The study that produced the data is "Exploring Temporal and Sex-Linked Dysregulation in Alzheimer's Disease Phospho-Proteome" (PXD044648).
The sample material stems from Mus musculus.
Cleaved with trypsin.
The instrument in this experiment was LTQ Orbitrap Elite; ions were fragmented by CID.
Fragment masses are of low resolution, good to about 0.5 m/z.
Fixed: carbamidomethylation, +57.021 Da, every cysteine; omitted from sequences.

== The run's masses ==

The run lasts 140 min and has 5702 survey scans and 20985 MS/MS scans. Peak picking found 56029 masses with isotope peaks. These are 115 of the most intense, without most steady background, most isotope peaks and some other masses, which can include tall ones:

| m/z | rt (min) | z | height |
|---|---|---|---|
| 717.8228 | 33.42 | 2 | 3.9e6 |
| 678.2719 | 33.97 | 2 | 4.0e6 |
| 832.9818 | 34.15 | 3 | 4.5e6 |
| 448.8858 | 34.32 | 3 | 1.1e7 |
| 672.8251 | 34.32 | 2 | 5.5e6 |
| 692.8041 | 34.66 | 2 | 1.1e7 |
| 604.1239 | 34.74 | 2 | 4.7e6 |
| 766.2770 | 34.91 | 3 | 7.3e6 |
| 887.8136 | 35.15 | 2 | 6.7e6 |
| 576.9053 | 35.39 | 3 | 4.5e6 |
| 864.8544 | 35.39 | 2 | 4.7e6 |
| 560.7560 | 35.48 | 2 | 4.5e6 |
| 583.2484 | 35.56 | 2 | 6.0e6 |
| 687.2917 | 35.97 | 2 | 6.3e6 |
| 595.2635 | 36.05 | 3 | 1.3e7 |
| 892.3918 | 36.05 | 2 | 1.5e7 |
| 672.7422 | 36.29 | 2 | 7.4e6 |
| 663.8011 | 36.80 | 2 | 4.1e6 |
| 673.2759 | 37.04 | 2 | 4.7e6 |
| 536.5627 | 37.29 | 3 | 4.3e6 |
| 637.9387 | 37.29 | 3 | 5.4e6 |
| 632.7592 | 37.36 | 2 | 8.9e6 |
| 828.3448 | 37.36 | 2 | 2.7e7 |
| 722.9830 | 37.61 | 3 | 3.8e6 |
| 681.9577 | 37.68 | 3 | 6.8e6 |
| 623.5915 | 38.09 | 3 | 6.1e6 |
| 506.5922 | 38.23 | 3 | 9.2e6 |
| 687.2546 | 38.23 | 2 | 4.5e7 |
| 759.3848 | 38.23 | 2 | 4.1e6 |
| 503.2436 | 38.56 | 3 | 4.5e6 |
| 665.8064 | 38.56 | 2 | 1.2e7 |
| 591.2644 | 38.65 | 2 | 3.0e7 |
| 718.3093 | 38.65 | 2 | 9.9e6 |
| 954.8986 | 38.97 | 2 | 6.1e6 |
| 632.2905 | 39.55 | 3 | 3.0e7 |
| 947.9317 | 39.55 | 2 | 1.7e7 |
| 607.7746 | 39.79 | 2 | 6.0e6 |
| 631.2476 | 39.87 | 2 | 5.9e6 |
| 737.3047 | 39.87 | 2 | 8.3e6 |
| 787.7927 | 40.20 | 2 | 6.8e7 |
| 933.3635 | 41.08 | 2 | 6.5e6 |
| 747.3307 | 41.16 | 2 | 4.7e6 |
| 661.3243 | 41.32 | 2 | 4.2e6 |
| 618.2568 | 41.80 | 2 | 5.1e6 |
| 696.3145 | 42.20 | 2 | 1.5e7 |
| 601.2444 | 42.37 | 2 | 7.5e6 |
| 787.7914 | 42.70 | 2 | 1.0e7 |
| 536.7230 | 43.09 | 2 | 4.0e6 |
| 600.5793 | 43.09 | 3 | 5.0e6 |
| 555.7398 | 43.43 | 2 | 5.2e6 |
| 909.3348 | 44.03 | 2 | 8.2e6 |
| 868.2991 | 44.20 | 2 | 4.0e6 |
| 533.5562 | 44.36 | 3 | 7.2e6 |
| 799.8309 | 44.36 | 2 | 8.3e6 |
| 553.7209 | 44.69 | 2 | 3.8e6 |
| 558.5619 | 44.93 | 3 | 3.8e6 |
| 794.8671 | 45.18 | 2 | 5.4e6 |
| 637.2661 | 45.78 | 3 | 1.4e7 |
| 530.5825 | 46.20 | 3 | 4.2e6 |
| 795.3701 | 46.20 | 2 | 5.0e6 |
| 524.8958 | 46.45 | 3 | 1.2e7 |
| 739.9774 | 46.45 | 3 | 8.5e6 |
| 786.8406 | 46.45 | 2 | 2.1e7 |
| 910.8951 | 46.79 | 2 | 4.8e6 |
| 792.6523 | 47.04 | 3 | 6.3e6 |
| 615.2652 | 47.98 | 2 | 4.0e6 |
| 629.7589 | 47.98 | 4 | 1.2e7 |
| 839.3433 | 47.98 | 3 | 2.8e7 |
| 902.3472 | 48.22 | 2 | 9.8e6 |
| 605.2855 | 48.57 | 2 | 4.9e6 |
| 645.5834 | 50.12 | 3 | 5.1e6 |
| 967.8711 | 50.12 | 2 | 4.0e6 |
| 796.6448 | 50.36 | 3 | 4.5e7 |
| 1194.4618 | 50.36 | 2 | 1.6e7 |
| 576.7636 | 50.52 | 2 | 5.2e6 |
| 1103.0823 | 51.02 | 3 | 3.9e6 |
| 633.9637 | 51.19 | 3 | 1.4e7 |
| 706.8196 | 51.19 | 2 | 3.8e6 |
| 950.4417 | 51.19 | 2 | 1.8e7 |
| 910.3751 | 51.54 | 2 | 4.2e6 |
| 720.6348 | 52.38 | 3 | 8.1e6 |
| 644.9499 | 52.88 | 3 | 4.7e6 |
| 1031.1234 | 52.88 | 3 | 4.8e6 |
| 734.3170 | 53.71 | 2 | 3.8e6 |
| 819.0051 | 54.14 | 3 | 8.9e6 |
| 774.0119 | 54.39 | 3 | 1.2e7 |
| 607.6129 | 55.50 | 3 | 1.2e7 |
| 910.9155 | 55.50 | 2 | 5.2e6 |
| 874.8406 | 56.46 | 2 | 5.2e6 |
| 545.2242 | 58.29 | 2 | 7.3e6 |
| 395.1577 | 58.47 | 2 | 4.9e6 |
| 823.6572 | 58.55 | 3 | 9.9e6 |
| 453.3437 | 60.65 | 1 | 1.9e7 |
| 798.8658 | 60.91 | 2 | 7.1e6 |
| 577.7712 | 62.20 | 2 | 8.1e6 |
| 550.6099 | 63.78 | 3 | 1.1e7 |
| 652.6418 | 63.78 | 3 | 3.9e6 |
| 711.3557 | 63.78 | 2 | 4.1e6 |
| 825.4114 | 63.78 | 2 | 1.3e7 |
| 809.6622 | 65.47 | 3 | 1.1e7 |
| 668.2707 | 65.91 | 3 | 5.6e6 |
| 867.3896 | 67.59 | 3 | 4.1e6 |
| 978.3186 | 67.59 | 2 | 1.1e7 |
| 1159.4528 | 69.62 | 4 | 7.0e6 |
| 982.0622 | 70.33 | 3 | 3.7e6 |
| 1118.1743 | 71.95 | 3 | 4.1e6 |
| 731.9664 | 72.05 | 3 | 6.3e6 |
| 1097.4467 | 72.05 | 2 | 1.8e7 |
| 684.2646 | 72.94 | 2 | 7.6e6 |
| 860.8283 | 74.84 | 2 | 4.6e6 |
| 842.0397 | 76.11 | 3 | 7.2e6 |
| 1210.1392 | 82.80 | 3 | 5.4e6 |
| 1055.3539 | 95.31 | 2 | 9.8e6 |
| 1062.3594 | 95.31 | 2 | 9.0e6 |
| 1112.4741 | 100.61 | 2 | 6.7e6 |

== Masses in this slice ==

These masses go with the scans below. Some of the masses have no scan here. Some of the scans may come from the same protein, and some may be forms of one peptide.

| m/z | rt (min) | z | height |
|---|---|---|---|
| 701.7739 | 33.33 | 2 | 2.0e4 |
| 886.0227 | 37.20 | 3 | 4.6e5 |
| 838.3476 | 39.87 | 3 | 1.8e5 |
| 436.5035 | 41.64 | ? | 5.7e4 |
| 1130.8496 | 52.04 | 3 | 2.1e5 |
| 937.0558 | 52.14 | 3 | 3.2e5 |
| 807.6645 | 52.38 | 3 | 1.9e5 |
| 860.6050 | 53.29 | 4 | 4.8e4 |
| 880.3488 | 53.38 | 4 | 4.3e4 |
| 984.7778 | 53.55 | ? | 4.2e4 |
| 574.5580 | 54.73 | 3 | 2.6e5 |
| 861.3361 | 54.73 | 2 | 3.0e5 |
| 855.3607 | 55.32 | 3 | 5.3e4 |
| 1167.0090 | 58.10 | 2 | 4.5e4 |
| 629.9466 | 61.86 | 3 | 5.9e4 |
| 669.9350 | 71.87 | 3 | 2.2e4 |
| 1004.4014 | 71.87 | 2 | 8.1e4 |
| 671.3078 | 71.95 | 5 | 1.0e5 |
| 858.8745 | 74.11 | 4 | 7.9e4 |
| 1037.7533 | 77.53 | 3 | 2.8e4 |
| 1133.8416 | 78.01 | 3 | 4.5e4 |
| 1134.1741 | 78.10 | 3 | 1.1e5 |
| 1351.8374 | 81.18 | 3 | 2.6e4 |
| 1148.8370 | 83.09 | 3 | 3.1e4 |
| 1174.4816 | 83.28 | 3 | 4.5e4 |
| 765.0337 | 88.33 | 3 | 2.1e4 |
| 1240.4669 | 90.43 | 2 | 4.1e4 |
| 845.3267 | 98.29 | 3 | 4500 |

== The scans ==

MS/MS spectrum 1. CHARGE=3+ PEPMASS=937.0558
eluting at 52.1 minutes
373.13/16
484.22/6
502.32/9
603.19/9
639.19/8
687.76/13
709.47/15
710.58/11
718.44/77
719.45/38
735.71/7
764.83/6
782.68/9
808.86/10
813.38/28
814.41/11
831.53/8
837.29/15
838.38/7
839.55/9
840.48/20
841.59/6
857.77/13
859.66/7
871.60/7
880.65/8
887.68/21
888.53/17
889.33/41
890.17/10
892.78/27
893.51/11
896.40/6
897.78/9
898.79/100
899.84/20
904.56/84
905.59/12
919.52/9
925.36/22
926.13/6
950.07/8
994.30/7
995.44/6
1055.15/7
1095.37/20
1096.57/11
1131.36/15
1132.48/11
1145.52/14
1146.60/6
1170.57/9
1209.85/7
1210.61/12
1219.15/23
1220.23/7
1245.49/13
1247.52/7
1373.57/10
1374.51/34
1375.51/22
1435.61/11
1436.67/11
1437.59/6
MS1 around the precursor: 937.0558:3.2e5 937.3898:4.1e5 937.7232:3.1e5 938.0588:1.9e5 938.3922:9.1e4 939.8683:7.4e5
Interpreted peaks: y3 +PEK = 373.13 | y4 +E = 502.32 | y5 +T = 603.19 | y7 +PL = 813.38 | y8 +T[Phospho] = 994.30 | y9 +T = 1095.37 | y12 +PNE = 1435.61 | y12 2+ = 718.44 | y13 2+ +E = 782.68 | y15 2+ +VN = 889.33 | b10 = 1131.36 | b11 +N = 1245.49 | b12 +E = 1374.51 | b15 2+ +PNE = 857.77 | b21 2+ = 1219.15 | y4-H2O = 484.22 | y8-H3PO4 = 896.40 | y12-H2O 2+ = 709.47 | b8-H3PO4 = 837.29 | b12-H3PO4 2+ = 639.19 | b13-H3PO4 = 1373.57 | b15-H3PO4 2+ = 808.86 | b16-H3PO4 2+ = 859.66 | b17-H3PO4 2+ = 950.07 | b19-H3PO4 2+ = 1055.15 | b20-H2O 2+ = 1145.52 | b21-H2O 2+ = 1209.85 | b12 2+ or b13-H3PO4 2+ = 687.76 | precursor-H3PO4 3+ = 904.56 | y7 isotope = 814.41 | b8-H3PO4 isotope = 838.38 | b10 isotope = 1132.48 | b12 isotope = 1375.51 | y12 isotope = 1436.67
Candidate peptides:
1) IT[Phospho]N[Deamidated]HEDGSPVNEPNETT[Phospho]PLTEPEK 65%
2) IT[Phospho]NHEDGSPVN[Deamidated]EPNETT[Phospho]PLTEPEK 25%
Protein: Neural cell adhesion molecule 2 (Ncam2, O35136)

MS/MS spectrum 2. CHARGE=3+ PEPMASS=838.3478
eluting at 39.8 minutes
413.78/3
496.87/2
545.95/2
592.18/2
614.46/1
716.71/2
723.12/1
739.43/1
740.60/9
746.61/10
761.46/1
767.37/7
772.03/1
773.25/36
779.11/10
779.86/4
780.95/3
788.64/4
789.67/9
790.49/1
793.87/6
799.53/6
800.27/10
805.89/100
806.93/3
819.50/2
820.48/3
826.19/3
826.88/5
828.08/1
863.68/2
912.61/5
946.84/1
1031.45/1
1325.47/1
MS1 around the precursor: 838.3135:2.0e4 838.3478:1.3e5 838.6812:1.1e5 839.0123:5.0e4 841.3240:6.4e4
Interpreted peaks: -
Candidate peptides: unknown

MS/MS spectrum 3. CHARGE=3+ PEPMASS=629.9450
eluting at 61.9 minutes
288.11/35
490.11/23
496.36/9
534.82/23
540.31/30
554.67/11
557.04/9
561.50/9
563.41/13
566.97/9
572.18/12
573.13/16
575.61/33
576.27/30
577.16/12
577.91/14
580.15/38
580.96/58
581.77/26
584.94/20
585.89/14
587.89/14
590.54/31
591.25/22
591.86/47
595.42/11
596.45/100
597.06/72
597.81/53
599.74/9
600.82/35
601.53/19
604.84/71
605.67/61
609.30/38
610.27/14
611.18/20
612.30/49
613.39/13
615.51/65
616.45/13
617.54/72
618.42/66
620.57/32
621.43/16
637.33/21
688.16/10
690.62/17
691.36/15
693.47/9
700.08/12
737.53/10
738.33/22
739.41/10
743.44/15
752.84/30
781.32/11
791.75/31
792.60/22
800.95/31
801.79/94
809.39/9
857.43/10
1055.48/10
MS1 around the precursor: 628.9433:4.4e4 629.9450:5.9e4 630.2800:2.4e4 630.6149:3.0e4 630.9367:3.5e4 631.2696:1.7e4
Interpreted peaks: y2 +IR = 288.11 | y5 +FSD = 637.33 | y6 +T = 738.33 | y7 +A = 809.39 | b9 2+ = 540.31 | b10 2+ +A = 575.61 | b12 2+ +TF = 700.08 | b13 2+ +S = 743.44 | b14 2+ +D = 800.95 | b15 2+ or y15-H2O 2+ = 857.43 | y6 isotope = 739.41
Candidate peptides:
1) RHSTSDLS[Phospho]DATFSDIR 55%
2) RHSTS[Phospho]DLSDATFSDIR 20%
3) RHS[Phospho]TSDLSDATFSDIR 15%
4) RHST[Phospho]SDLSDATFSDIR 5%
These differ only in where the modification sits.
Protein: Rho GTPase-activating protein 23 (Arhgap23, Q69ZH9)

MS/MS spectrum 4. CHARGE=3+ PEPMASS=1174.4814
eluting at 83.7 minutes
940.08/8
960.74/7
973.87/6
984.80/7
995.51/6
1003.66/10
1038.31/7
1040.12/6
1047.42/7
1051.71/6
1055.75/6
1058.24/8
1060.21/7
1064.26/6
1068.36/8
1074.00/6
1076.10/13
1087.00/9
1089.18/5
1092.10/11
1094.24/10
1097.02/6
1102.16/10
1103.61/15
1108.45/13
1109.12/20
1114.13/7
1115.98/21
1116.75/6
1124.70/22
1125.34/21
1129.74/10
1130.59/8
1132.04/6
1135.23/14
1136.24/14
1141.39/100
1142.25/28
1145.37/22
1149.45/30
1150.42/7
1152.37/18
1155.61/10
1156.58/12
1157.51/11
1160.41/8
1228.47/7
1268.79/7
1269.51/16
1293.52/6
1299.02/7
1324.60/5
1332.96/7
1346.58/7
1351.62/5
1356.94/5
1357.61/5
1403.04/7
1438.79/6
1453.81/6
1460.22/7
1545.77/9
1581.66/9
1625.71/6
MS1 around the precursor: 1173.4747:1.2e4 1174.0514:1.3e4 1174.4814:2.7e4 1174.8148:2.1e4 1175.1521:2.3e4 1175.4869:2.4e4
Interpreted peaks: y11 = 1228.47 | b21 2+ = 1103.61
Candidate peptides:
1) SFEDSGGGYTPDCSSNENLTSSEEDFSSGQSSR as its M+1 isotope 35%
2) LRGAYGGNDVDFQDASDDGSGSGSGGVCPDDTCGR 20%
Another sequence also explains some of the peaks.
Protein: Breakpoint cluster region protein (Bcr, Q6PAJ1), if the peptide is right

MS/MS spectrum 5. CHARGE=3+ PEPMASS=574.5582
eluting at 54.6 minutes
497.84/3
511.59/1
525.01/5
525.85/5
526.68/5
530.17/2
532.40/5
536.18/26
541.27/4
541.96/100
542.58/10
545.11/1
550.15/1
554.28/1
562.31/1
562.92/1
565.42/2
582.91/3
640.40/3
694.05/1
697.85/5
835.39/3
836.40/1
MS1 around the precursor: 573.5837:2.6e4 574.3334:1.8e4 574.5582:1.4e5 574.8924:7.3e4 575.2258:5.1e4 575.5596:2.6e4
Interpreted peaks: y8 2+ = 497.84 | y10 2+ +GL = 582.91 | y11 2+ +D = 640.40 | y12 2+ +D = 697.85 | precursor-H3PO4 3+ = 541.96
Candidate peptides:
1) S[Phospho]CDDGLNTFRDEGR 90%
Protein: Rho GTPase-activating protein 23 (Arhgap23, Q69ZH9)

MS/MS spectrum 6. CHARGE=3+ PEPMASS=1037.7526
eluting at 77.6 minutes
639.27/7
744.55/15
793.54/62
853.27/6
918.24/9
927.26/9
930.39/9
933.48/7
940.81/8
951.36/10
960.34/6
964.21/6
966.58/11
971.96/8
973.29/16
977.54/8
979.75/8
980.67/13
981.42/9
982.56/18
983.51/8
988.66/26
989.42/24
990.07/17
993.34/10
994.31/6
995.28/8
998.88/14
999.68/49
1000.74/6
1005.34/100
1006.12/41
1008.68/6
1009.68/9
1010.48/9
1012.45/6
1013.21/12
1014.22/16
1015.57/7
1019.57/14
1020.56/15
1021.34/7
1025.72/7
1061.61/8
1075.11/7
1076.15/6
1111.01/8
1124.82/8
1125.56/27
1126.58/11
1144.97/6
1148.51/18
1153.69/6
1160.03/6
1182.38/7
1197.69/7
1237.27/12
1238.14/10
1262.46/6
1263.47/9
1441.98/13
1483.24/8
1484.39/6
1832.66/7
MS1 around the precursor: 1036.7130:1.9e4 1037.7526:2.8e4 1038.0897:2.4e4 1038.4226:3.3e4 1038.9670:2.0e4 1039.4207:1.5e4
Interpreted peaks: y5 = 639.27 | y8 +GY[Phospho]A = 1010.48 | y9 +D = 1125.56 | y13 2+ = 793.54 | y16 2+ +YTN = 982.56 | y18 2+ +GQ = 1075.11 | y21 2+ +SSA = 1197.69 | b10 = 1020.56 | b11 +Q = 1148.51 | b22 2+ = 1237.27 | b26 2+ = 1483.24 | y8-NH3 = 993.34 | y13-H3PO4 2+ = 744.55 | y16-H3PO4 2+ = 933.48 | y19-H3PO4 2+ = 1061.61 | y20-H2O 2+ = 1144.97 | precursor-H3PO4 3+ = 1005.34 | y8-NH3 isotope = 994.31 | y9 isotope = 1126.58
Candidate peptides:
1) SLFLEQSSAGQYTNSDEEDGY[Phospho]AS[Phospho]PEVK 30%
2) SLFLEQSSAGQYTNS[Phospho]DEEDGYAS[Phospho]PEVK 30%
3) SLFLEQSSAGQYT[Phospho]NSDEEDGYAS[Phospho]PEVK 15%
4) SLFLEQSSAGQY[Phospho]TNSDEEDGYAS[Phospho]PEVK 5%
These differ only in where the modification sits.
Protein: RIMS-binding protein 2 (Rimbp2, Q80U40)

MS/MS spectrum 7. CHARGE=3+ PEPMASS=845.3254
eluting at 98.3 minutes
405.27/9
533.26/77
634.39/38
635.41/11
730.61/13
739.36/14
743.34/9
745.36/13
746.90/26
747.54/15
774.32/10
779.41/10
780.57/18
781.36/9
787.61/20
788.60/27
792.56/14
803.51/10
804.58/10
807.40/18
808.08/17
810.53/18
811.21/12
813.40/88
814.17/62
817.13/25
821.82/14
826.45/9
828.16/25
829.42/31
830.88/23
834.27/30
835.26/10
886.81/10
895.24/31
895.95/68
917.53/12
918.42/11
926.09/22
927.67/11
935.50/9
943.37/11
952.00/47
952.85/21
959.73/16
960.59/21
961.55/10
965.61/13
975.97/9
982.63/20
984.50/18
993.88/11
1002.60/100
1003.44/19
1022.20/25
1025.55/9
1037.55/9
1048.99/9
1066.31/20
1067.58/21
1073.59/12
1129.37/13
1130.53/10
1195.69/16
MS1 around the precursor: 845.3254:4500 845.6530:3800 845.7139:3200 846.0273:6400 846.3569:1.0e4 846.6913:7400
Interpreted peaks: -
Candidate peptides: unassigned

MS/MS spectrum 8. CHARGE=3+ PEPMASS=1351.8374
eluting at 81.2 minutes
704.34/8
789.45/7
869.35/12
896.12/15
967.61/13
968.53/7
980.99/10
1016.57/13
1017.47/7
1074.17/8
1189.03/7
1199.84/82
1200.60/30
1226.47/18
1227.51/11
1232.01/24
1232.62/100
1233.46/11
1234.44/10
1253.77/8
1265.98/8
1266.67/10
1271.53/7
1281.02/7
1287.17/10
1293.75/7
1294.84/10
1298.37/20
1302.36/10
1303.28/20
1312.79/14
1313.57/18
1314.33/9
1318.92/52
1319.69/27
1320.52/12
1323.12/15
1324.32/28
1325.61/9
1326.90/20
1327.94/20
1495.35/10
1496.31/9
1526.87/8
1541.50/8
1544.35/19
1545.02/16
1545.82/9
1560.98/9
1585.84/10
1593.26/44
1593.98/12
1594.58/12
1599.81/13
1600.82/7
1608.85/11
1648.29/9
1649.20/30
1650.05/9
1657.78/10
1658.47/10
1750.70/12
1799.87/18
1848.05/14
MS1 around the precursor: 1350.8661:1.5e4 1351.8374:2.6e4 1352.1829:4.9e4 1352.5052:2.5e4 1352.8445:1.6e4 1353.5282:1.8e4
Interpreted peaks: y14 2+ = 896.12 | y17 2+ +AGL = 1016.57 | y18 2+ +D = 1074.17 | y25 2+ = 1545.02 | y26 2+ +P = 1593.26 | y27 2+ +E = 1657.78 | y31 2+ = 1848.05 | y31 3+ = 1232.62 | y32 3+ +T = 1265.98 | b8 = 869.35 | b27 2+ = 1541.50 | y13-H3PO4 2+ = 789.45 | y17-H3PO4 2+ = 967.61 | y27-H3PO4 2+ = 1608.85 | a12 = 1325.61 | y30 3+ or y31-H3PO4 3+ = 1199.84 | y28-H3PO4 2+ or y13-NH3 = 1658.47 | y29 2+ or a15 = 1750.70 | precursor-H3PO4 3+ = 1318.92
Candidate peptides:
1) EETPPSVEPEEEEDT[Phospho]EDAGLDDWEAMAS[Phospho]DEEREK 75%
2) EETPPS[Phospho]VEPEEEEDTEDAGLDDWEAMAS[Phospho]DEEREK 10%
3) EET[Phospho]PPSVEPEEEEDTEDAGLDDWEAMAS[Phospho]DEEREK 5%
These differ only in where the modification sits.
Protein: Eukaryotic translation initiation factor 5B (Eif5b, Q05D44)

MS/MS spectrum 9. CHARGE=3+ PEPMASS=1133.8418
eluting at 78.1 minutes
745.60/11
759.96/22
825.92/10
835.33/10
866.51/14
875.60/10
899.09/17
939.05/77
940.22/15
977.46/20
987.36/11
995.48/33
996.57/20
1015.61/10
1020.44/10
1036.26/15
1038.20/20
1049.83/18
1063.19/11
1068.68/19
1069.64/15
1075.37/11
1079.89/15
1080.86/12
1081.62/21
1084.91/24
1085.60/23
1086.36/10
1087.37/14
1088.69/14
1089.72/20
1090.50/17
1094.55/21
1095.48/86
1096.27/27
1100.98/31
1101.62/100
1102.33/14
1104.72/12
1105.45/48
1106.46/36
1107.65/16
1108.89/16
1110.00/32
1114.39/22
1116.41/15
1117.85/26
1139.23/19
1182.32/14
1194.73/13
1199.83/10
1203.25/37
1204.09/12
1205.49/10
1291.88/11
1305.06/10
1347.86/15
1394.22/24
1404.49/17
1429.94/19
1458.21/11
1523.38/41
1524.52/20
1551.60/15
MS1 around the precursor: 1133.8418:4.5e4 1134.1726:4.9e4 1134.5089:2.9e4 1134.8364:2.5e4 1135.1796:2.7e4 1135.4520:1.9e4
Interpreted peaks: y16 2+ = 939.05 | y26 2+ = 1458.21 | b9 = 995.48 | b14 = 1523.38 | b24 2+ = 1305.06 | y21 2+ or y22-H3PO4 2+ = 1203.25 | precursor-H3PO4 3+ = 1101.62 | b9 isotope = 996.57 | b14 isotope = 1524.52
Candidate peptides:
1) ELLEEGPQVQPSSEPEVSSTQEDLFDQS[Phospho]SK 30%
2) ELLEEGPQVQPSSEPEVSSTQEDLFDQSS[Phospho]K 25%
3) ELLEEGPQVQPSSEPEVS[Phospho]STQEDLFDQSSK 15%
4) ELLEEGPQVQPSSEPEVSS[Phospho]TQEDLFDQSSK 10%
These differ only in where the modification sits.
Protein: TP53-binding protein 1 (Tp53bp1, P70399), if the peptide is right

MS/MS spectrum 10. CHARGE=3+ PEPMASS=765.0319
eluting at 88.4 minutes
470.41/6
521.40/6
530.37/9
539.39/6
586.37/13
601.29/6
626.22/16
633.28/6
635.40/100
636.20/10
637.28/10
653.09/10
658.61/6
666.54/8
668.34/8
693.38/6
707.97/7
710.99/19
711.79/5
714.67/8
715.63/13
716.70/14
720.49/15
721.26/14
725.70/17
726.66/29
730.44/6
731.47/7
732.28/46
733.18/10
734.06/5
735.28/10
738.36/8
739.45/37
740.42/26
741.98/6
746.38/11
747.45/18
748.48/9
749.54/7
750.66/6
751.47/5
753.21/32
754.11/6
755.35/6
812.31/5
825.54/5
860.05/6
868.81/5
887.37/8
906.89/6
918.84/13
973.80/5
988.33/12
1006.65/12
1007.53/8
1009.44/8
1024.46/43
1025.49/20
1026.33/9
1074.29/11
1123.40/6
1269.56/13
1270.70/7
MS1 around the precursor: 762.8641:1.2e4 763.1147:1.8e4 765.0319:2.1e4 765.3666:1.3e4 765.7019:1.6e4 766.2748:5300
Interpreted peaks: y5 = 633.28 | y7 +S[Phospho]S = 887.37 | y8 +T = 988.33 | y9 2+ +A = 530.37 | y11 +PL = 1269.56 | y11 2+ = 635.40 | y15 2+ = 825.54 | y16 2+ +S = 868.81 | b11 = 1024.46 | y11-H3PO4 2+ = 586.37 | b8-H2O = 739.45 | b16-H3PO4 2+ = 738.36 | b7-H2O or y11-H2O 2+ = 626.22 | y13 2+ or y6 = 720.49 | b20 2+ or y19-H2O 2+ = 1009.44 | precursor-H3PO4 3+ = 732.28 | b11 isotope = 1025.49 | y11 isotope = 1270.70
Candidate peptides:
1) EAGALDSLPGIPLATS[Phospho]SEDLEK 40%
2) EAGALDSLPGIPLATSS[Phospho]EDLEK 40%
3) EAGALDSLPGIPLAT[Phospho]SSEDLEK 10%
These differ only in where the modification sits.
Protein: Galanin peptides (Gal, P47212)

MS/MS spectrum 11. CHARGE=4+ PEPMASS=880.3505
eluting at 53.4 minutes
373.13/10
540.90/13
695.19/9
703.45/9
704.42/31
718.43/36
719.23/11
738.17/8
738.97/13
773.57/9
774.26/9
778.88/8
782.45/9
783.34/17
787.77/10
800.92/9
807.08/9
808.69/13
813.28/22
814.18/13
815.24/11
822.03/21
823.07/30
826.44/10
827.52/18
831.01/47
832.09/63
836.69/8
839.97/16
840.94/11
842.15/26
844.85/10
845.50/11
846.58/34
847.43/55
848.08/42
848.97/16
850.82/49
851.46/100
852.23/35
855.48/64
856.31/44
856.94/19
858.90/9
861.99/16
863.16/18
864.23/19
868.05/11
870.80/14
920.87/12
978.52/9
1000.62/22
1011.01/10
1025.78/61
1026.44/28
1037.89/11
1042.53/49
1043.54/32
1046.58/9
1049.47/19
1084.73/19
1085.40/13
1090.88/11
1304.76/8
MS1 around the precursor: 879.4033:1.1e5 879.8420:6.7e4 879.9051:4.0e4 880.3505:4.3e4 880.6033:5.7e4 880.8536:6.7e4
Interpreted peaks: y3 +PEK = 373.13 | y7 = 813.28 | y12 2+ = 718.43 | y14 2+ +NE = 839.97 | b13 2+ = 823.07 | b15 2+ +PV = 920.87 | b17 2+ +NE = 1042.53 | b18 2+ +P = 1090.88 | b22-H3PO4 2+ = 1304.76 | y21 3+ or b7-H3PO4 = 827.52 | precursor-H3PO4 4+ = 855.48 | y7 isotope = 814.18
Candidate peptides:
1) T[Phospho]EDERITNHEDGS[Phospho]PVNEPNETT[Phospho]PLTEPEK 30%
2) TEDERIT[Phospho]NHEDGS[Phospho]PVNEPNETT[Phospho]PLTEPEK 25%
3) T[Phospho]EDERITNHEDGS[Phospho]PVNEPNET[Phospho]TPLTEPEK 5%
4) TEDERIT[Phospho]NHEDGS[Phospho]PVNEPNET[Phospho]TPLTEPEK 5%
These differ only in where the modification sits.
Protein: Neural cell adhesion molecule 2 (Ncam2, O35136), if the peptide is right

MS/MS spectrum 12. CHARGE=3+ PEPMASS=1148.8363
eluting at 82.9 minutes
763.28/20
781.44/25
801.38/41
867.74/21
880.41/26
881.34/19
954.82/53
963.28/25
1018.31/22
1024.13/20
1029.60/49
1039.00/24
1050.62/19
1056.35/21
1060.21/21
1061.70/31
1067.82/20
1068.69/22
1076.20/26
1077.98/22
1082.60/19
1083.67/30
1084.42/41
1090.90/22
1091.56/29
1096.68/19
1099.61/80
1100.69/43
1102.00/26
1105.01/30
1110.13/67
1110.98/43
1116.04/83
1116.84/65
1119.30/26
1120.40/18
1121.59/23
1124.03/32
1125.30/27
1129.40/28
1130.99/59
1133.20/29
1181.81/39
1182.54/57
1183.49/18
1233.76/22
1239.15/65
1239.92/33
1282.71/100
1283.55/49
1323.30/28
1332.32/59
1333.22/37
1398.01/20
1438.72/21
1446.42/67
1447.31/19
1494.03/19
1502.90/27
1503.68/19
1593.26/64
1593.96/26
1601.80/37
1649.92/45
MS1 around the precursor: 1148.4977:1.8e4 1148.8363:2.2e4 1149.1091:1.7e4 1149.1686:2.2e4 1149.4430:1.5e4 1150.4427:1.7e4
Interpreted peaks: y8 = 1121.59 | y20 2+ = 1181.81 | y23 2+ +VSN[Deamidated] = 1332.32 | y25 2+ +DI = 1446.42 | b7 = 781.44 | b8 +V = 880.41 | b10 +SN[Deamidated] = 1082.60 | b28 2+ = 1593.26 | b29 2+ +L = 1649.92 | b21-H2O 2+ = 1096.68 | y20-H3PO4 2+ or y19 2+ = 1133.20 | precursor-H3PO4 3+ = 1116.04
Candidate peptides:
1) ENPVLDIVSN[Deamidated]PEQSAVEQGDSNS[Phospho]S[Phospho]FNEHLK 15%
2) ENPVLDIVSNPEQSAVEQGDSN[Deamidated]S[Phospho]S[Phospho]FNEHLK 10%
3) ENPVLDIVSNPEQS[Phospho]AVEQGDSNSS[Phospho]FNEHLK as its M+1 isotope 10%
4) ENPVLDIVSNPEQS[Phospho]AVEQGDSNS[Phospho]SFNEHLK as its M+1 isotope 10%
Protein: TP53-binding protein 1 (Tp53bp1, P70399), if the peptide is right

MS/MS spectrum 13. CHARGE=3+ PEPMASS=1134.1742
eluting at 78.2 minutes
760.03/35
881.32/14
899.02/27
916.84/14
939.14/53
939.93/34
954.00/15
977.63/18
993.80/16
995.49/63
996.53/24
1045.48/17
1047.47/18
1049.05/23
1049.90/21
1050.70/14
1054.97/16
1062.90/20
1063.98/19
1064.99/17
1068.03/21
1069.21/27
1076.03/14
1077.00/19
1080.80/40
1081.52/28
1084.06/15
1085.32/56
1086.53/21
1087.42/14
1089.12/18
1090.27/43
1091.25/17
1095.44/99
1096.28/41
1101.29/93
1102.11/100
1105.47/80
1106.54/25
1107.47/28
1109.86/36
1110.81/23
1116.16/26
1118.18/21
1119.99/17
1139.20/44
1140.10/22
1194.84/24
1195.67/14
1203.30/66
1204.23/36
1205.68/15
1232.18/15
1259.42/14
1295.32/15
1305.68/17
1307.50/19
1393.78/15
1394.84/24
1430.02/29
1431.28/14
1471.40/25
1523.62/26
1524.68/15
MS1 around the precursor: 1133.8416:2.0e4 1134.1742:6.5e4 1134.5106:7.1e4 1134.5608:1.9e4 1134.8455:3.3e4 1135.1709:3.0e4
Interpreted peaks: y8 = 939.14 | y13 = 1471.40 | y16 2+ +PEV = 899.02 | y19 2+ +SS[Phospho]E = 1090.27 | y20 2+ +P = 1139.20 | y25 2+ = 1393.78 | b9 = 995.49 | b12 +QPS = 1307.50 | b10-H2O = 1105.47 | precursor-H3PO4 3+ = 1101.29 | b9 isotope = 996.53 | b10-H2O isotope = 1106.54
Candidate peptides:
1) ELLEEGPQVQPSS[Phospho]EPEVSSTQEDLFDQSSK as its M+1 isotope 35%
2) ELLEEGPQVQPSSEPEVS[Phospho]STQEDLFDQSSK as its M+1 isotope 10%
3) ELLEEGPQVQPS[Phospho]SEPEVSSTQEDLFDQSSK as its M+1 isotope 10%
4) ELLEEGPQVQPSSEPEVS[Phospho]STQEDLFDQ[Deamidated]SSK 5%
Protein: TP53-binding protein 1 (Tp53bp1, P70399), if the peptide is right

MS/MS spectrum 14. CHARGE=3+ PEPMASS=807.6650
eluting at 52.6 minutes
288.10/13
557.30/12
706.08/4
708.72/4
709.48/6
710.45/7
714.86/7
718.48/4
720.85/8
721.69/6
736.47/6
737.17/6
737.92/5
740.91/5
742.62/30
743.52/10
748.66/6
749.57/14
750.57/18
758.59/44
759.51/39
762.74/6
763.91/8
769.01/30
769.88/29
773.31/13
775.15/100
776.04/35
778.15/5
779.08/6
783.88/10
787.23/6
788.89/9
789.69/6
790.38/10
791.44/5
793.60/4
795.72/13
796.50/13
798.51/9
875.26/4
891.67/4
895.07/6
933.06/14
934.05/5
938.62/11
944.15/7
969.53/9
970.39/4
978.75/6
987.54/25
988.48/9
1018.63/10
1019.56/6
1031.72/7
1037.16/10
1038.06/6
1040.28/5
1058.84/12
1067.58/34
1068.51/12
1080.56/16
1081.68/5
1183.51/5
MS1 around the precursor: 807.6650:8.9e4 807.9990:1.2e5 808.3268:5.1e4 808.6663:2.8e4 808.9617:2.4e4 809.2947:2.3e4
Interpreted peaks: y2 +LR = 288.10 | y5 +GPD = 557.30 | y16 2+ = 944.15 | y18 2+ +VS = 1037.16 | y19 2+ +S = 1080.56 | y20 3+ +N = 758.59 | b15 2+ = 875.26 | b16 2+ +D = 933.06 | b19 2+ +GPD = 1067.58 | y16-H3PO4 2+ = 895.07 | y17-H3PO4 2+ = 938.62 | y19-H3PO4 2+ = 1031.72 | b9-H2O = 969.53 | b19-H3PO4 2+ = 1018.63 | y17 2+ or b9 = 987.54 | b19-NH3 2+ or b19-H2O 2+ = 1058.84 | precursor-H3PO4 3+ = 775.15
Candidate peptides:
1) FNSVSSYSDS[Phospho]RKSS[Phospho]GDGPDLR 35%
2) FNSVSSYSDS[Phospho]RKS[Phospho]SGDGPDLR 25%
3) FNSVSSYSDSRKS[Phospho]S[Phospho]GDGPDLR 25%
These differ only in where the modification sits.
Protein: Nitric oxide synthase 1 (Nos1, Q9Z0J4), if the peptide is right

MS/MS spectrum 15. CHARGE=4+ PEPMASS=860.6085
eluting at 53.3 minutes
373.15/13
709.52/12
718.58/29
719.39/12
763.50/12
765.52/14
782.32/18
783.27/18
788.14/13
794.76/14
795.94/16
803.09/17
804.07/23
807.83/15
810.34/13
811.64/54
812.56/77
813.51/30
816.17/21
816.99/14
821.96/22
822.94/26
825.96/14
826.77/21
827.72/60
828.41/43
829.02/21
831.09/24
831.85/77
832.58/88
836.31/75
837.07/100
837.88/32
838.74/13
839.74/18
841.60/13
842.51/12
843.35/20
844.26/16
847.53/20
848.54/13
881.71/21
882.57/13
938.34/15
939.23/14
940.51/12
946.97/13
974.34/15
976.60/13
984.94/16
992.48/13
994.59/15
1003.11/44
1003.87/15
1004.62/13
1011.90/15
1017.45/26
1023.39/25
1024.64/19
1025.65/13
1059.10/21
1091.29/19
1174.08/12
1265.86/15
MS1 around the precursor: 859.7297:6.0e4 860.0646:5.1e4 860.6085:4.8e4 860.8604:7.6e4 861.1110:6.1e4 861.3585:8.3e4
Interpreted peaks: y3 +PEK = 373.15 | y8 = 994.59 | y21 3+ = 827.72 | b17 2+ = 1003.11 | b16 2+ or y16 2+ = 938.34 | precursor-H3PO4 4+ = 836.31
Candidate peptides:
1) TEDERITNHEDGS[Phospho]PVN[Deamidated]EPNETT[Phospho]PLTEPEK 25%
2) TEDERITNHEDGS[Phospho]PVNEPN[Deamidated]ETT[Phospho]PLTEPEK 15%
3) TEDERITN[Deamidated]HEDGS[Phospho]PVNEPNETT[Phospho]PLTEPEK 10%
4) TEDERITNHEDGS[Phospho]PVNEPNETT[Phospho]PLTEPEK as its M+1 isotope 5%
Either deamidation, or the instrument picked a heavier isotope.
Protein: Neural cell adhesion molecule 2 (Ncam2, O35136), if the peptide is right

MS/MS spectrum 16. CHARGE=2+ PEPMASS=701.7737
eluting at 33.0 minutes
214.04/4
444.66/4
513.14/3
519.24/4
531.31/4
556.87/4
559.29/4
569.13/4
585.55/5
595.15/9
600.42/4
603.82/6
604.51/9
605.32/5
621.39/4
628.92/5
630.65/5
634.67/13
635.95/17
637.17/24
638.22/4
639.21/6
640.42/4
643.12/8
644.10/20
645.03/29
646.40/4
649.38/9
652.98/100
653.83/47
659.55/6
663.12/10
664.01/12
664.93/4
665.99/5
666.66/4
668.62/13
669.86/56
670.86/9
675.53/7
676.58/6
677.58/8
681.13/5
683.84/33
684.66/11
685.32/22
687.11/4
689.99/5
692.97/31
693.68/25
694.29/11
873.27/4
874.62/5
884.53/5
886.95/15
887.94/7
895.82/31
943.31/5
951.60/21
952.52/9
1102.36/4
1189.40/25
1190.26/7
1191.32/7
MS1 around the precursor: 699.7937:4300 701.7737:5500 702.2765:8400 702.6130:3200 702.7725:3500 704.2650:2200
Interpreted peaks: y4 = 519.24 | y9 = 1102.36 | y10 +S = 1189.40 | y10 2+ = 595.15 | y11 2+ +V = 645.03 | b2 +NV = 214.04 | b5 +STE = 531.31 | y11-H2O 2+ = 635.95 | b5-H2O = 513.14 | b6-H3PO4 = 600.42 | b6-NH3 = 681.13 | precursor-H3PO4 2+ = 652.98 | precursor-H2O 2+ = 692.97 | precursor-NH3 2+ = 693.68 | y10 isotope = 1190.26
Candidate peptides:
1) NVSTES[Phospho]GENEEK 90%
2) NVST[Phospho]ESGENEEK 5%
These differ only in where the modification sits.
Protein: C-Jun-amino-terminal kinase-interacting protein 4 (Spag9, Q58A65)

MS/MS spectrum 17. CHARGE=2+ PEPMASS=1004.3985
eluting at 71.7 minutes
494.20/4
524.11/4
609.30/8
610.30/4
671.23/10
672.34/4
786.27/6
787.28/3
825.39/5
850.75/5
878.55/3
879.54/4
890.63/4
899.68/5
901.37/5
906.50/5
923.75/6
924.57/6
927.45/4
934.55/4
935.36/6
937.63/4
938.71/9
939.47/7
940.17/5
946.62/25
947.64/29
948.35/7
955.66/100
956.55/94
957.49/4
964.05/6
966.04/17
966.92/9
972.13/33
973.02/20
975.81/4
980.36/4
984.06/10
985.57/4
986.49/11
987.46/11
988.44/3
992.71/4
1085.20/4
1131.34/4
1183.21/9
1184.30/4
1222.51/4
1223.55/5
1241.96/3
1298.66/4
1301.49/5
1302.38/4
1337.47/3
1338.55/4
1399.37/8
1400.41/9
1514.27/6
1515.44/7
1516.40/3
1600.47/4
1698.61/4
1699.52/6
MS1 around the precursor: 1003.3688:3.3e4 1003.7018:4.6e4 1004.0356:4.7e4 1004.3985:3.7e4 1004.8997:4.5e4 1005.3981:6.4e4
Interpreted peaks: y4 = 524.11 | y5 +F = 671.23 | y6 +D = 786.27 | y7 +D = 901.37 | y9 +S[Phospho]D = 1183.21 | y11 +TD = 1399.37 | y14 +ALD = 1698.61 | b5 = 494.20 | b6 +D = 609.30 | b8 +TD = 825.39 | b11 +S[Phospho]DD = 1222.51 | b12 +D = 1337.47 | y9-H3PO4 = 1085.20 | y11-H3PO4 = 1301.49 | y14-H3PO4 = 1600.47 | y15-H3PO4 = 1699.52 | precursor-H3PO4 2+ = 955.66 | b6 isotope = 610.30 | y5 isotope = 672.34 | y6 isotope = 787.28 | y9 isotope = 1184.30 | y11-H3PO4 isotope = 1302.38 | y11 isotope = 1400.41
Candidate peptides:
1) PLVALDTDS[Phospho]DDDFDM[Oxidation]SR 99%
Protein: Protein FAM219A (Fam219a, Q9D772)

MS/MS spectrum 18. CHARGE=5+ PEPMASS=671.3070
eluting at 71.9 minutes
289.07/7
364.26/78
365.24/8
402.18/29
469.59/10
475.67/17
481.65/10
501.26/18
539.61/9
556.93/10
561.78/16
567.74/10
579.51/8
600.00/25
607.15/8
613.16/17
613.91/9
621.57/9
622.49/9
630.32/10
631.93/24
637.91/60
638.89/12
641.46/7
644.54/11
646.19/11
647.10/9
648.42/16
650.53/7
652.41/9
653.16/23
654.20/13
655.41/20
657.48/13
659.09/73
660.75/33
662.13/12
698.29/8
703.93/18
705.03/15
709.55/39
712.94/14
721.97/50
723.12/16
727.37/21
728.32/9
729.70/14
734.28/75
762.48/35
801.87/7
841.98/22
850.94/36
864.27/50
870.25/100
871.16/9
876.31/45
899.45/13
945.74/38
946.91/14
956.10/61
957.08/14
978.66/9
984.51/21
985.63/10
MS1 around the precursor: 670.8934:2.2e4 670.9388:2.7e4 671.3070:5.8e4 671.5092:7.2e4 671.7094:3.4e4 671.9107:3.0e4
Interpreted peaks: y2 +NR = 289.07 | y3 +L = 402.18 | y4 +V = 501.26 | y5 +E = 630.32 | y6 +P = 727.37 | y6 2+ = 364.26 | b9 = 876.31 | b16 2+ = 850.94 | b17 2+ +P = 899.45 | b18 2+ +L = 956.10 | b16-H3PO4 2+ = 801.87 | b16-H2O 2+ = 841.98 | y6 isotope = 728.32
Candidate peptides:
1) LDGETASDSES[Phospho]RAETAPLPTSVDDTPEVLNR 35%
2) LDGETAS[Phospho]DSESRAETAPLPTSVDDTPEVLNR 15%
3) LDGETASDS[Phospho]ESRAETAPLPTSVDDTPEVLNR 15%
4) LDGET[Phospho]ASDSESRAETAPLPTSVDDTPEVLNR 10%
These differ only in where the modification sits.
Protein: Phosphatidate cytidylyltransferase 2 (Cds2, Q99L43), if the peptide is right

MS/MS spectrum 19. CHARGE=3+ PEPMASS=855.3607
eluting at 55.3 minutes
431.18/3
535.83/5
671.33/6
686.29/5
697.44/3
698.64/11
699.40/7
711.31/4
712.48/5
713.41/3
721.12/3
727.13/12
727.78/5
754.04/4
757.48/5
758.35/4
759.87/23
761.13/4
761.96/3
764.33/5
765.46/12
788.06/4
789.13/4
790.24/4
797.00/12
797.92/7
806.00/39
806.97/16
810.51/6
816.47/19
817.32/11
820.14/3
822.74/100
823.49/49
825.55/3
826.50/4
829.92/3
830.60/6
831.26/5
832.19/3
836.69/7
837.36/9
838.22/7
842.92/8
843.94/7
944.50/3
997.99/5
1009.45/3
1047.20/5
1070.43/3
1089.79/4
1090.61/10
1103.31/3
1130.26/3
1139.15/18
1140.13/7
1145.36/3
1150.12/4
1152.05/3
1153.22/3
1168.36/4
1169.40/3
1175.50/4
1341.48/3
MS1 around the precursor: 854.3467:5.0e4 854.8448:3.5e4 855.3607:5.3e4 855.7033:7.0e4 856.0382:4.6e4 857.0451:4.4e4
Interpreted peaks: y10 = 1168.36 | y18 2+ = 1047.20 | y19 2+ +S = 1090.61 | y20 2+ +P = 1139.15 | y20 3+ = 759.87 | b21 2+ = 1152.05 | y10-H3PO4 = 1070.43 | y13-H2O 2+ = 765.46 | y18-H3PO4 2+ = 997.99 | b21-H3PO4 2+ = 1103.31 | y18 3+ or b13 2+ = 698.64 | y21-H2O 3+ or y21-NH3 3+ = 797.00 | precursor-H3PO4 3+ = 822.74 | y10 isotope = 1169.40
Candidate peptides:
1) TGEPSPPHDVLHEPPDTVS[Phospho]DDDK 55%
2) TGEPSPPHDVLHEPPDT[Phospho]VSDDDK 35%
These differ only in where the modification sits.
Protein: RalA-binding protein 1 (Ralbp1, Q62172)

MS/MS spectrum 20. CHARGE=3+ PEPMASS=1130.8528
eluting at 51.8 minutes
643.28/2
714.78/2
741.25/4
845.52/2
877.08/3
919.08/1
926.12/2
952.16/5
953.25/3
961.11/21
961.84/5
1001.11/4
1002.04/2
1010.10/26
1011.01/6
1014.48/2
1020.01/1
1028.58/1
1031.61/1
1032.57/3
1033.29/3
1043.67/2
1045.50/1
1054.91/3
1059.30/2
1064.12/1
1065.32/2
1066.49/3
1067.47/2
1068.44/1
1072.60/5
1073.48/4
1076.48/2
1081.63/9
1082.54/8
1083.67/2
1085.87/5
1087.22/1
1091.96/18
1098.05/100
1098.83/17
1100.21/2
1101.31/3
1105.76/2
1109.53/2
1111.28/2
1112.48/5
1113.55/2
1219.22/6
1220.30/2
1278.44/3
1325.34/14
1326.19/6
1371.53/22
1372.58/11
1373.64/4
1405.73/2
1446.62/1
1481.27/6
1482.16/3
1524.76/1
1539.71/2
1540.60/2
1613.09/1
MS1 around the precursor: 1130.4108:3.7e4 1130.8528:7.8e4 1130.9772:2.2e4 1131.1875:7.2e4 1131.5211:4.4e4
Interpreted peaks: y7 = 741.25 | y10 +RPD = 1109.53 | y17 2+ = 926.12 | y19 2+ +PA = 1010.10 | b15 = 1371.53 | b25 2+ = 1219.22 | b27 2+ +PD = 1325.34 | y7-H3PO4 = 643.28 | y17-H3PO4 2+ = 877.08 | y19-H3PO4 2+ = 961.11 | y19-H2O 2+ = 1001.11 | b31-H3PO4 2+ = 1481.27 | precursor-H3PO4 3+ = 1098.05 | b15 isotope = 1372.58
Candidate peptides:
1) ASAPRPPPAPADGADPAPVEESEARPDGEGS[Phospho]PSK as its M+1 isotope 80%
2) ASAPRPPPAPADGADPAPVEESEARPDGEGSPS[Phospho]K as its M+1 isotope 10%
These differ only in where the modification sits.
Protein: Breakpoint cluster region protein (Bcr, Q6PAJ1)

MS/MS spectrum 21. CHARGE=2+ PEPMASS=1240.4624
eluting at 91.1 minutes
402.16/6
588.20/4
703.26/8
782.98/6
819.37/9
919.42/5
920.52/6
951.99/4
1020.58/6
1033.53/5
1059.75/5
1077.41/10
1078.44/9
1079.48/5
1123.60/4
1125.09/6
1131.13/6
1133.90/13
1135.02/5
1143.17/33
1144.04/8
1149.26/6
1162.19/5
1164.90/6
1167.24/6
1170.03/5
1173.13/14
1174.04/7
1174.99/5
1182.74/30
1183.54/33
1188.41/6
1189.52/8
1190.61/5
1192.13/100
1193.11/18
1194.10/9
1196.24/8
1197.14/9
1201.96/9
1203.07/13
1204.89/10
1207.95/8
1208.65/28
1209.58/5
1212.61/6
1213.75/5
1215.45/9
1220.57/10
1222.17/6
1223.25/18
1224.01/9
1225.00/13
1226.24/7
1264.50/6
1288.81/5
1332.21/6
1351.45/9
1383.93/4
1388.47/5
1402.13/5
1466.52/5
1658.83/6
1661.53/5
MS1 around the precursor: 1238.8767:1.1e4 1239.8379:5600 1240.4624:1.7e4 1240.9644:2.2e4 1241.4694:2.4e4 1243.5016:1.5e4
Interpreted peaks: y4 = 402.16 | y6 +AD = 588.20 | y7 +D = 703.26 | y9 +SE = 919.42 | y10 +T = 1020.58 | y11 +G = 1077.41 | y15 = 1658.83 | a10 = 1189.52
Candidate peptides:
1) S[Phospho]FFTDGSLDS[Phospho]WGTSEDADAPSK 35%
2) SFFTDGS[Phospho]LDS[Phospho]WGTSEDADAPSK 30%
3) SFFT[Phospho]DGSLDS[Phospho]WGTSEDADAPSK 15%
These differ only in where the modification sits.
Protein: Rho GTPase-activating protein 23 (Arhgap23, Q69ZH9)

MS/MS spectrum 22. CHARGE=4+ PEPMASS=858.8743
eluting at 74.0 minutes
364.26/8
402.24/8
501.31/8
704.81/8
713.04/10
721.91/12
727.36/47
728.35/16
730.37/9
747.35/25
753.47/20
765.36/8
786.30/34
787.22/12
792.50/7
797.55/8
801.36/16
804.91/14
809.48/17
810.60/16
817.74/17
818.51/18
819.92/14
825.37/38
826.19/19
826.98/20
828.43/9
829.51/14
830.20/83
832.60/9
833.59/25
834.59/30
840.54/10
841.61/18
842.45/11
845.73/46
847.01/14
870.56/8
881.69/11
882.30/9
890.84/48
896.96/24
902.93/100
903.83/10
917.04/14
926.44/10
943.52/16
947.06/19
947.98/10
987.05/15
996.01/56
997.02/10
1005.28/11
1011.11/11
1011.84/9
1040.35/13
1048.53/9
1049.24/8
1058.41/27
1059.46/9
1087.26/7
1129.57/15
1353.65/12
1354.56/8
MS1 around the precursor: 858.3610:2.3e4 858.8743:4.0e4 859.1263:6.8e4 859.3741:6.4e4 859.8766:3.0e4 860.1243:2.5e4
Interpreted peaks: y3 +LNR = 402.24 | y4 +V = 501.31 | y6 +PE = 727.36 | y6 2+ = 364.26 | y7 +T = 828.43 | y8 +D = 943.52 | y9 +D = 1058.41 | y15 2+ = 826.98 | b12 2+ = 704.81 | b14 2+ +AE = 804.91 | b16 2+ +TA = 890.84 | b18 2+ +PL = 996.01 | b25 2+ = 1353.65 | y8-NH3 = 926.44 | b18-H3PO4 2+ = 947.06 | b18-H2O 2+ = 987.05 | b21-H2O 2+ = 1129.57 | y13 2+ or y20-H2O 3+ = 721.91 | precursor-H3PO4 4+ = 834.59 | y6 isotope = 728.35 | y9 isotope = 1059.46
Candidate peptides:
1) LDGETAS[Phospho]DS[Phospho]ESRAETAPLPTSVDDTPEVLNR 20%
2) LDGETAS[Phospho]DSES[Phospho]RAETAPLPTSVDDTPEVLNR 15%
3) LDGET[Phospho]ASDS[Phospho]ESRAETAPLPTSVDDTPEVLNR 15%
4) LDGET[Phospho]ASDSES[Phospho]RAETAPLPTSVDDTPEVLNR 10%
These differ only in where the modification sits.
Protein: Phosphatidate cytidylyltransferase 2 (Cds2, Q99L43), if the peptide is right

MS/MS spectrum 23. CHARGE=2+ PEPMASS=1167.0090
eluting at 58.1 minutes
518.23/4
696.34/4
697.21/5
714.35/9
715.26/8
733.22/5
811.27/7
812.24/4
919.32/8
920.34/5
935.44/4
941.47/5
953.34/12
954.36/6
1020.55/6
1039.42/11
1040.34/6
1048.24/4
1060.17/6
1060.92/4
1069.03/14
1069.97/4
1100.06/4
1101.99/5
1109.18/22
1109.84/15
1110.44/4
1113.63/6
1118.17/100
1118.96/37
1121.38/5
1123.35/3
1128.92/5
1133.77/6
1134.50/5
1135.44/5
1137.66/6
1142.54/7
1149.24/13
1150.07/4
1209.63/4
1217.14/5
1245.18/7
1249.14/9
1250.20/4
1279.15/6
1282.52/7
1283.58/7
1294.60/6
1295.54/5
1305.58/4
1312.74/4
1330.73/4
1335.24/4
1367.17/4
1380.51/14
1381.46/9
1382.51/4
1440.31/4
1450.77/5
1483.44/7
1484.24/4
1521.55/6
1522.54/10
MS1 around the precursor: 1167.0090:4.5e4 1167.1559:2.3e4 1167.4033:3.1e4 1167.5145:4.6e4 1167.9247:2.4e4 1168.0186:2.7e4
Interpreted peaks: y4 = 518.23 | y6 +PV = 714.35 | y9 +SAS[Phospho] = 1039.42 | y11 +ED = 1283.58 | y12 +P = 1380.51 | y14 +AA = 1522.54 | y20 2+ = 1069.03 | b8 = 811.27 | b10 +AA = 953.34 | b13 +PED = 1294.60 | y6-NH3 = 697.21 | y9-H3PO4 = 941.47 | y12-H3PO4 = 1282.52 | b16-H3PO4 = 1521.55 | precursor-H3PO4 2+ = 1118.17 | b8 isotope = 812.24 | b10 isotope = 954.36 | b13 isotope = 1295.54
Candidate peptides:
1) PVGPVMDDAAPEDSAS[Phospho]PVSQQR 90%
2) PVGPVMDDAAPEDS[Phospho]ASPVSQQR 5%
These differ only in where the modification sits.
Protein: TP53-binding protein 1 (Tp53bp1, P70399)

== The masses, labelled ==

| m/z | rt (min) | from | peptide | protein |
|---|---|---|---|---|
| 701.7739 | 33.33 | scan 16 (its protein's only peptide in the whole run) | NVSTES[Phospho]GENEEK (site uncertain) | Spag9 (rests on one peptide) |
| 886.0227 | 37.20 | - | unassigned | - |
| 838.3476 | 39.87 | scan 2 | unassigned | - |
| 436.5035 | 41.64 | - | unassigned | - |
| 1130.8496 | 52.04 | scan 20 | ASAPRPPPAPADGADPAPVEESEARPDGEGS[Phospho]PSK as its M+1 isotope (site uncertain) | Bcr |
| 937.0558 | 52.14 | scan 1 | IT[Phospho]N[Deamidated]HEDGSPVNEPNETT[Phospho]PLTEPEK (uncertain) | Ncam2 |
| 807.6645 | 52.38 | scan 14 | FNSVSSYSDS[Phospho]RKSS[Phospho]GDGPDLR (only a guess) | Nos1, if the peptide is right |
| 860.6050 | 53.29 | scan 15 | TEDERITNHEDGS[Phospho]PVN[Deamidated]EPNETT[Phospho]PLTEPEK (only a guess) | Ncam2, if the peptide is right |
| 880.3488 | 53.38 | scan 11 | T[Phospho]EDERITNHEDGS[Phospho]PVNEPNETT[Phospho]PLTEPEK (only a guess) | Ncam2, if the peptide is right |
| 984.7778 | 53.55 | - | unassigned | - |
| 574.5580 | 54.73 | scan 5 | S[Phospho]CDDGLNTFRDEGR | Arhgap23 |
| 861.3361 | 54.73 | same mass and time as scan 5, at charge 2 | S[Phospho]CDDGLNTFRDEGR | Arhgap23 |
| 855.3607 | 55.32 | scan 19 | TGEPSPPHDVLHEPPDTVS[Phospho]DDDK (site uncertain) | Ralbp1 |
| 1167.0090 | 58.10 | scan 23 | PVGPVMDDAAPEDSAS[Phospho]PVSQQR (site uncertain) | Tp53bp1 |
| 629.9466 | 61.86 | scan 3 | RHSTSDLS[Phospho]DATFSDIR (site uncertain) | Arhgap23 |
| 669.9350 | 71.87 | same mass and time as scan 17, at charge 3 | PLVALDTDS[Phospho]DDDFDM[Oxidation]SR | Fam219a |
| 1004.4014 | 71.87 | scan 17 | PLVALDTDS[Phospho]DDDFDM[Oxidation]SR | Fam219a |
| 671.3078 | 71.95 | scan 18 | LDGETASDSES[Phospho]RAETAPLPTSVDDTPEVLNR (only a guess) | Cds2, if the peptide is right |
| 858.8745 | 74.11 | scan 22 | LDGETAS[Phospho]DS[Phospho]ESRAETAPLPTSVDDTPEVLNR (only a guess) | Cds2, if the peptide is right |
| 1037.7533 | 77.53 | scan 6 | SLFLEQSSAGQYTNSDEEDGY[Phospho]AS[Phospho]PEVK (site uncertain) | Rimbp2 |
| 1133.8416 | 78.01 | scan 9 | ELLEEGPQVQPSSEPEVSSTQEDLFDQS[Phospho]SK (only a guess) | Tp53bp1, if the peptide is right |
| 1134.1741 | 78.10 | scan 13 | ELLEEGPQVQPSS[Phospho]EPEVSSTQEDLFDQSSK as its M+1 isotope (only a guess) | Tp53bp1, if the peptide is right |
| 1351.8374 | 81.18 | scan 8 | EETPPSVEPEEEEDT[Phospho]EDAGLDDWEAMAS[Phospho]DEEREK (site uncertain) | Eif5b |
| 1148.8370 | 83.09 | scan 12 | ENPVLDIVSN[Deamidated]PEQSAVEQGDSNS[Phospho]S[Phospho]FNEHLK (only a guess) | Tp53bp1, if the peptide is right |
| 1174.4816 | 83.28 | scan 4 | SFEDSGGGYTPDCSSNENLTSSEEDFSSGQSSR as its M+1 isotope (only a guess) | Bcr, if the peptide is right |
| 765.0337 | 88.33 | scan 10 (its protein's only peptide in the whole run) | EAGALDSLPGIPLATS[Phospho]SEDLEK (site uncertain) | Gal (rests on one peptide) |
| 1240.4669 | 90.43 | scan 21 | S[Phospho]FFTDGSLDS[Phospho]WGTSEDADAPSK (site uncertain) | Arhgap23 |
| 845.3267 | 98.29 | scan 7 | unassigned | - |

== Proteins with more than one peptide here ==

- Scans 3, 5 and 21: 3 peptides of Rho GTPase-activating protein 23 (Arhgap23, Q69ZH9). These scans cover residues 619-632 and 649-686 of its 1483 residues.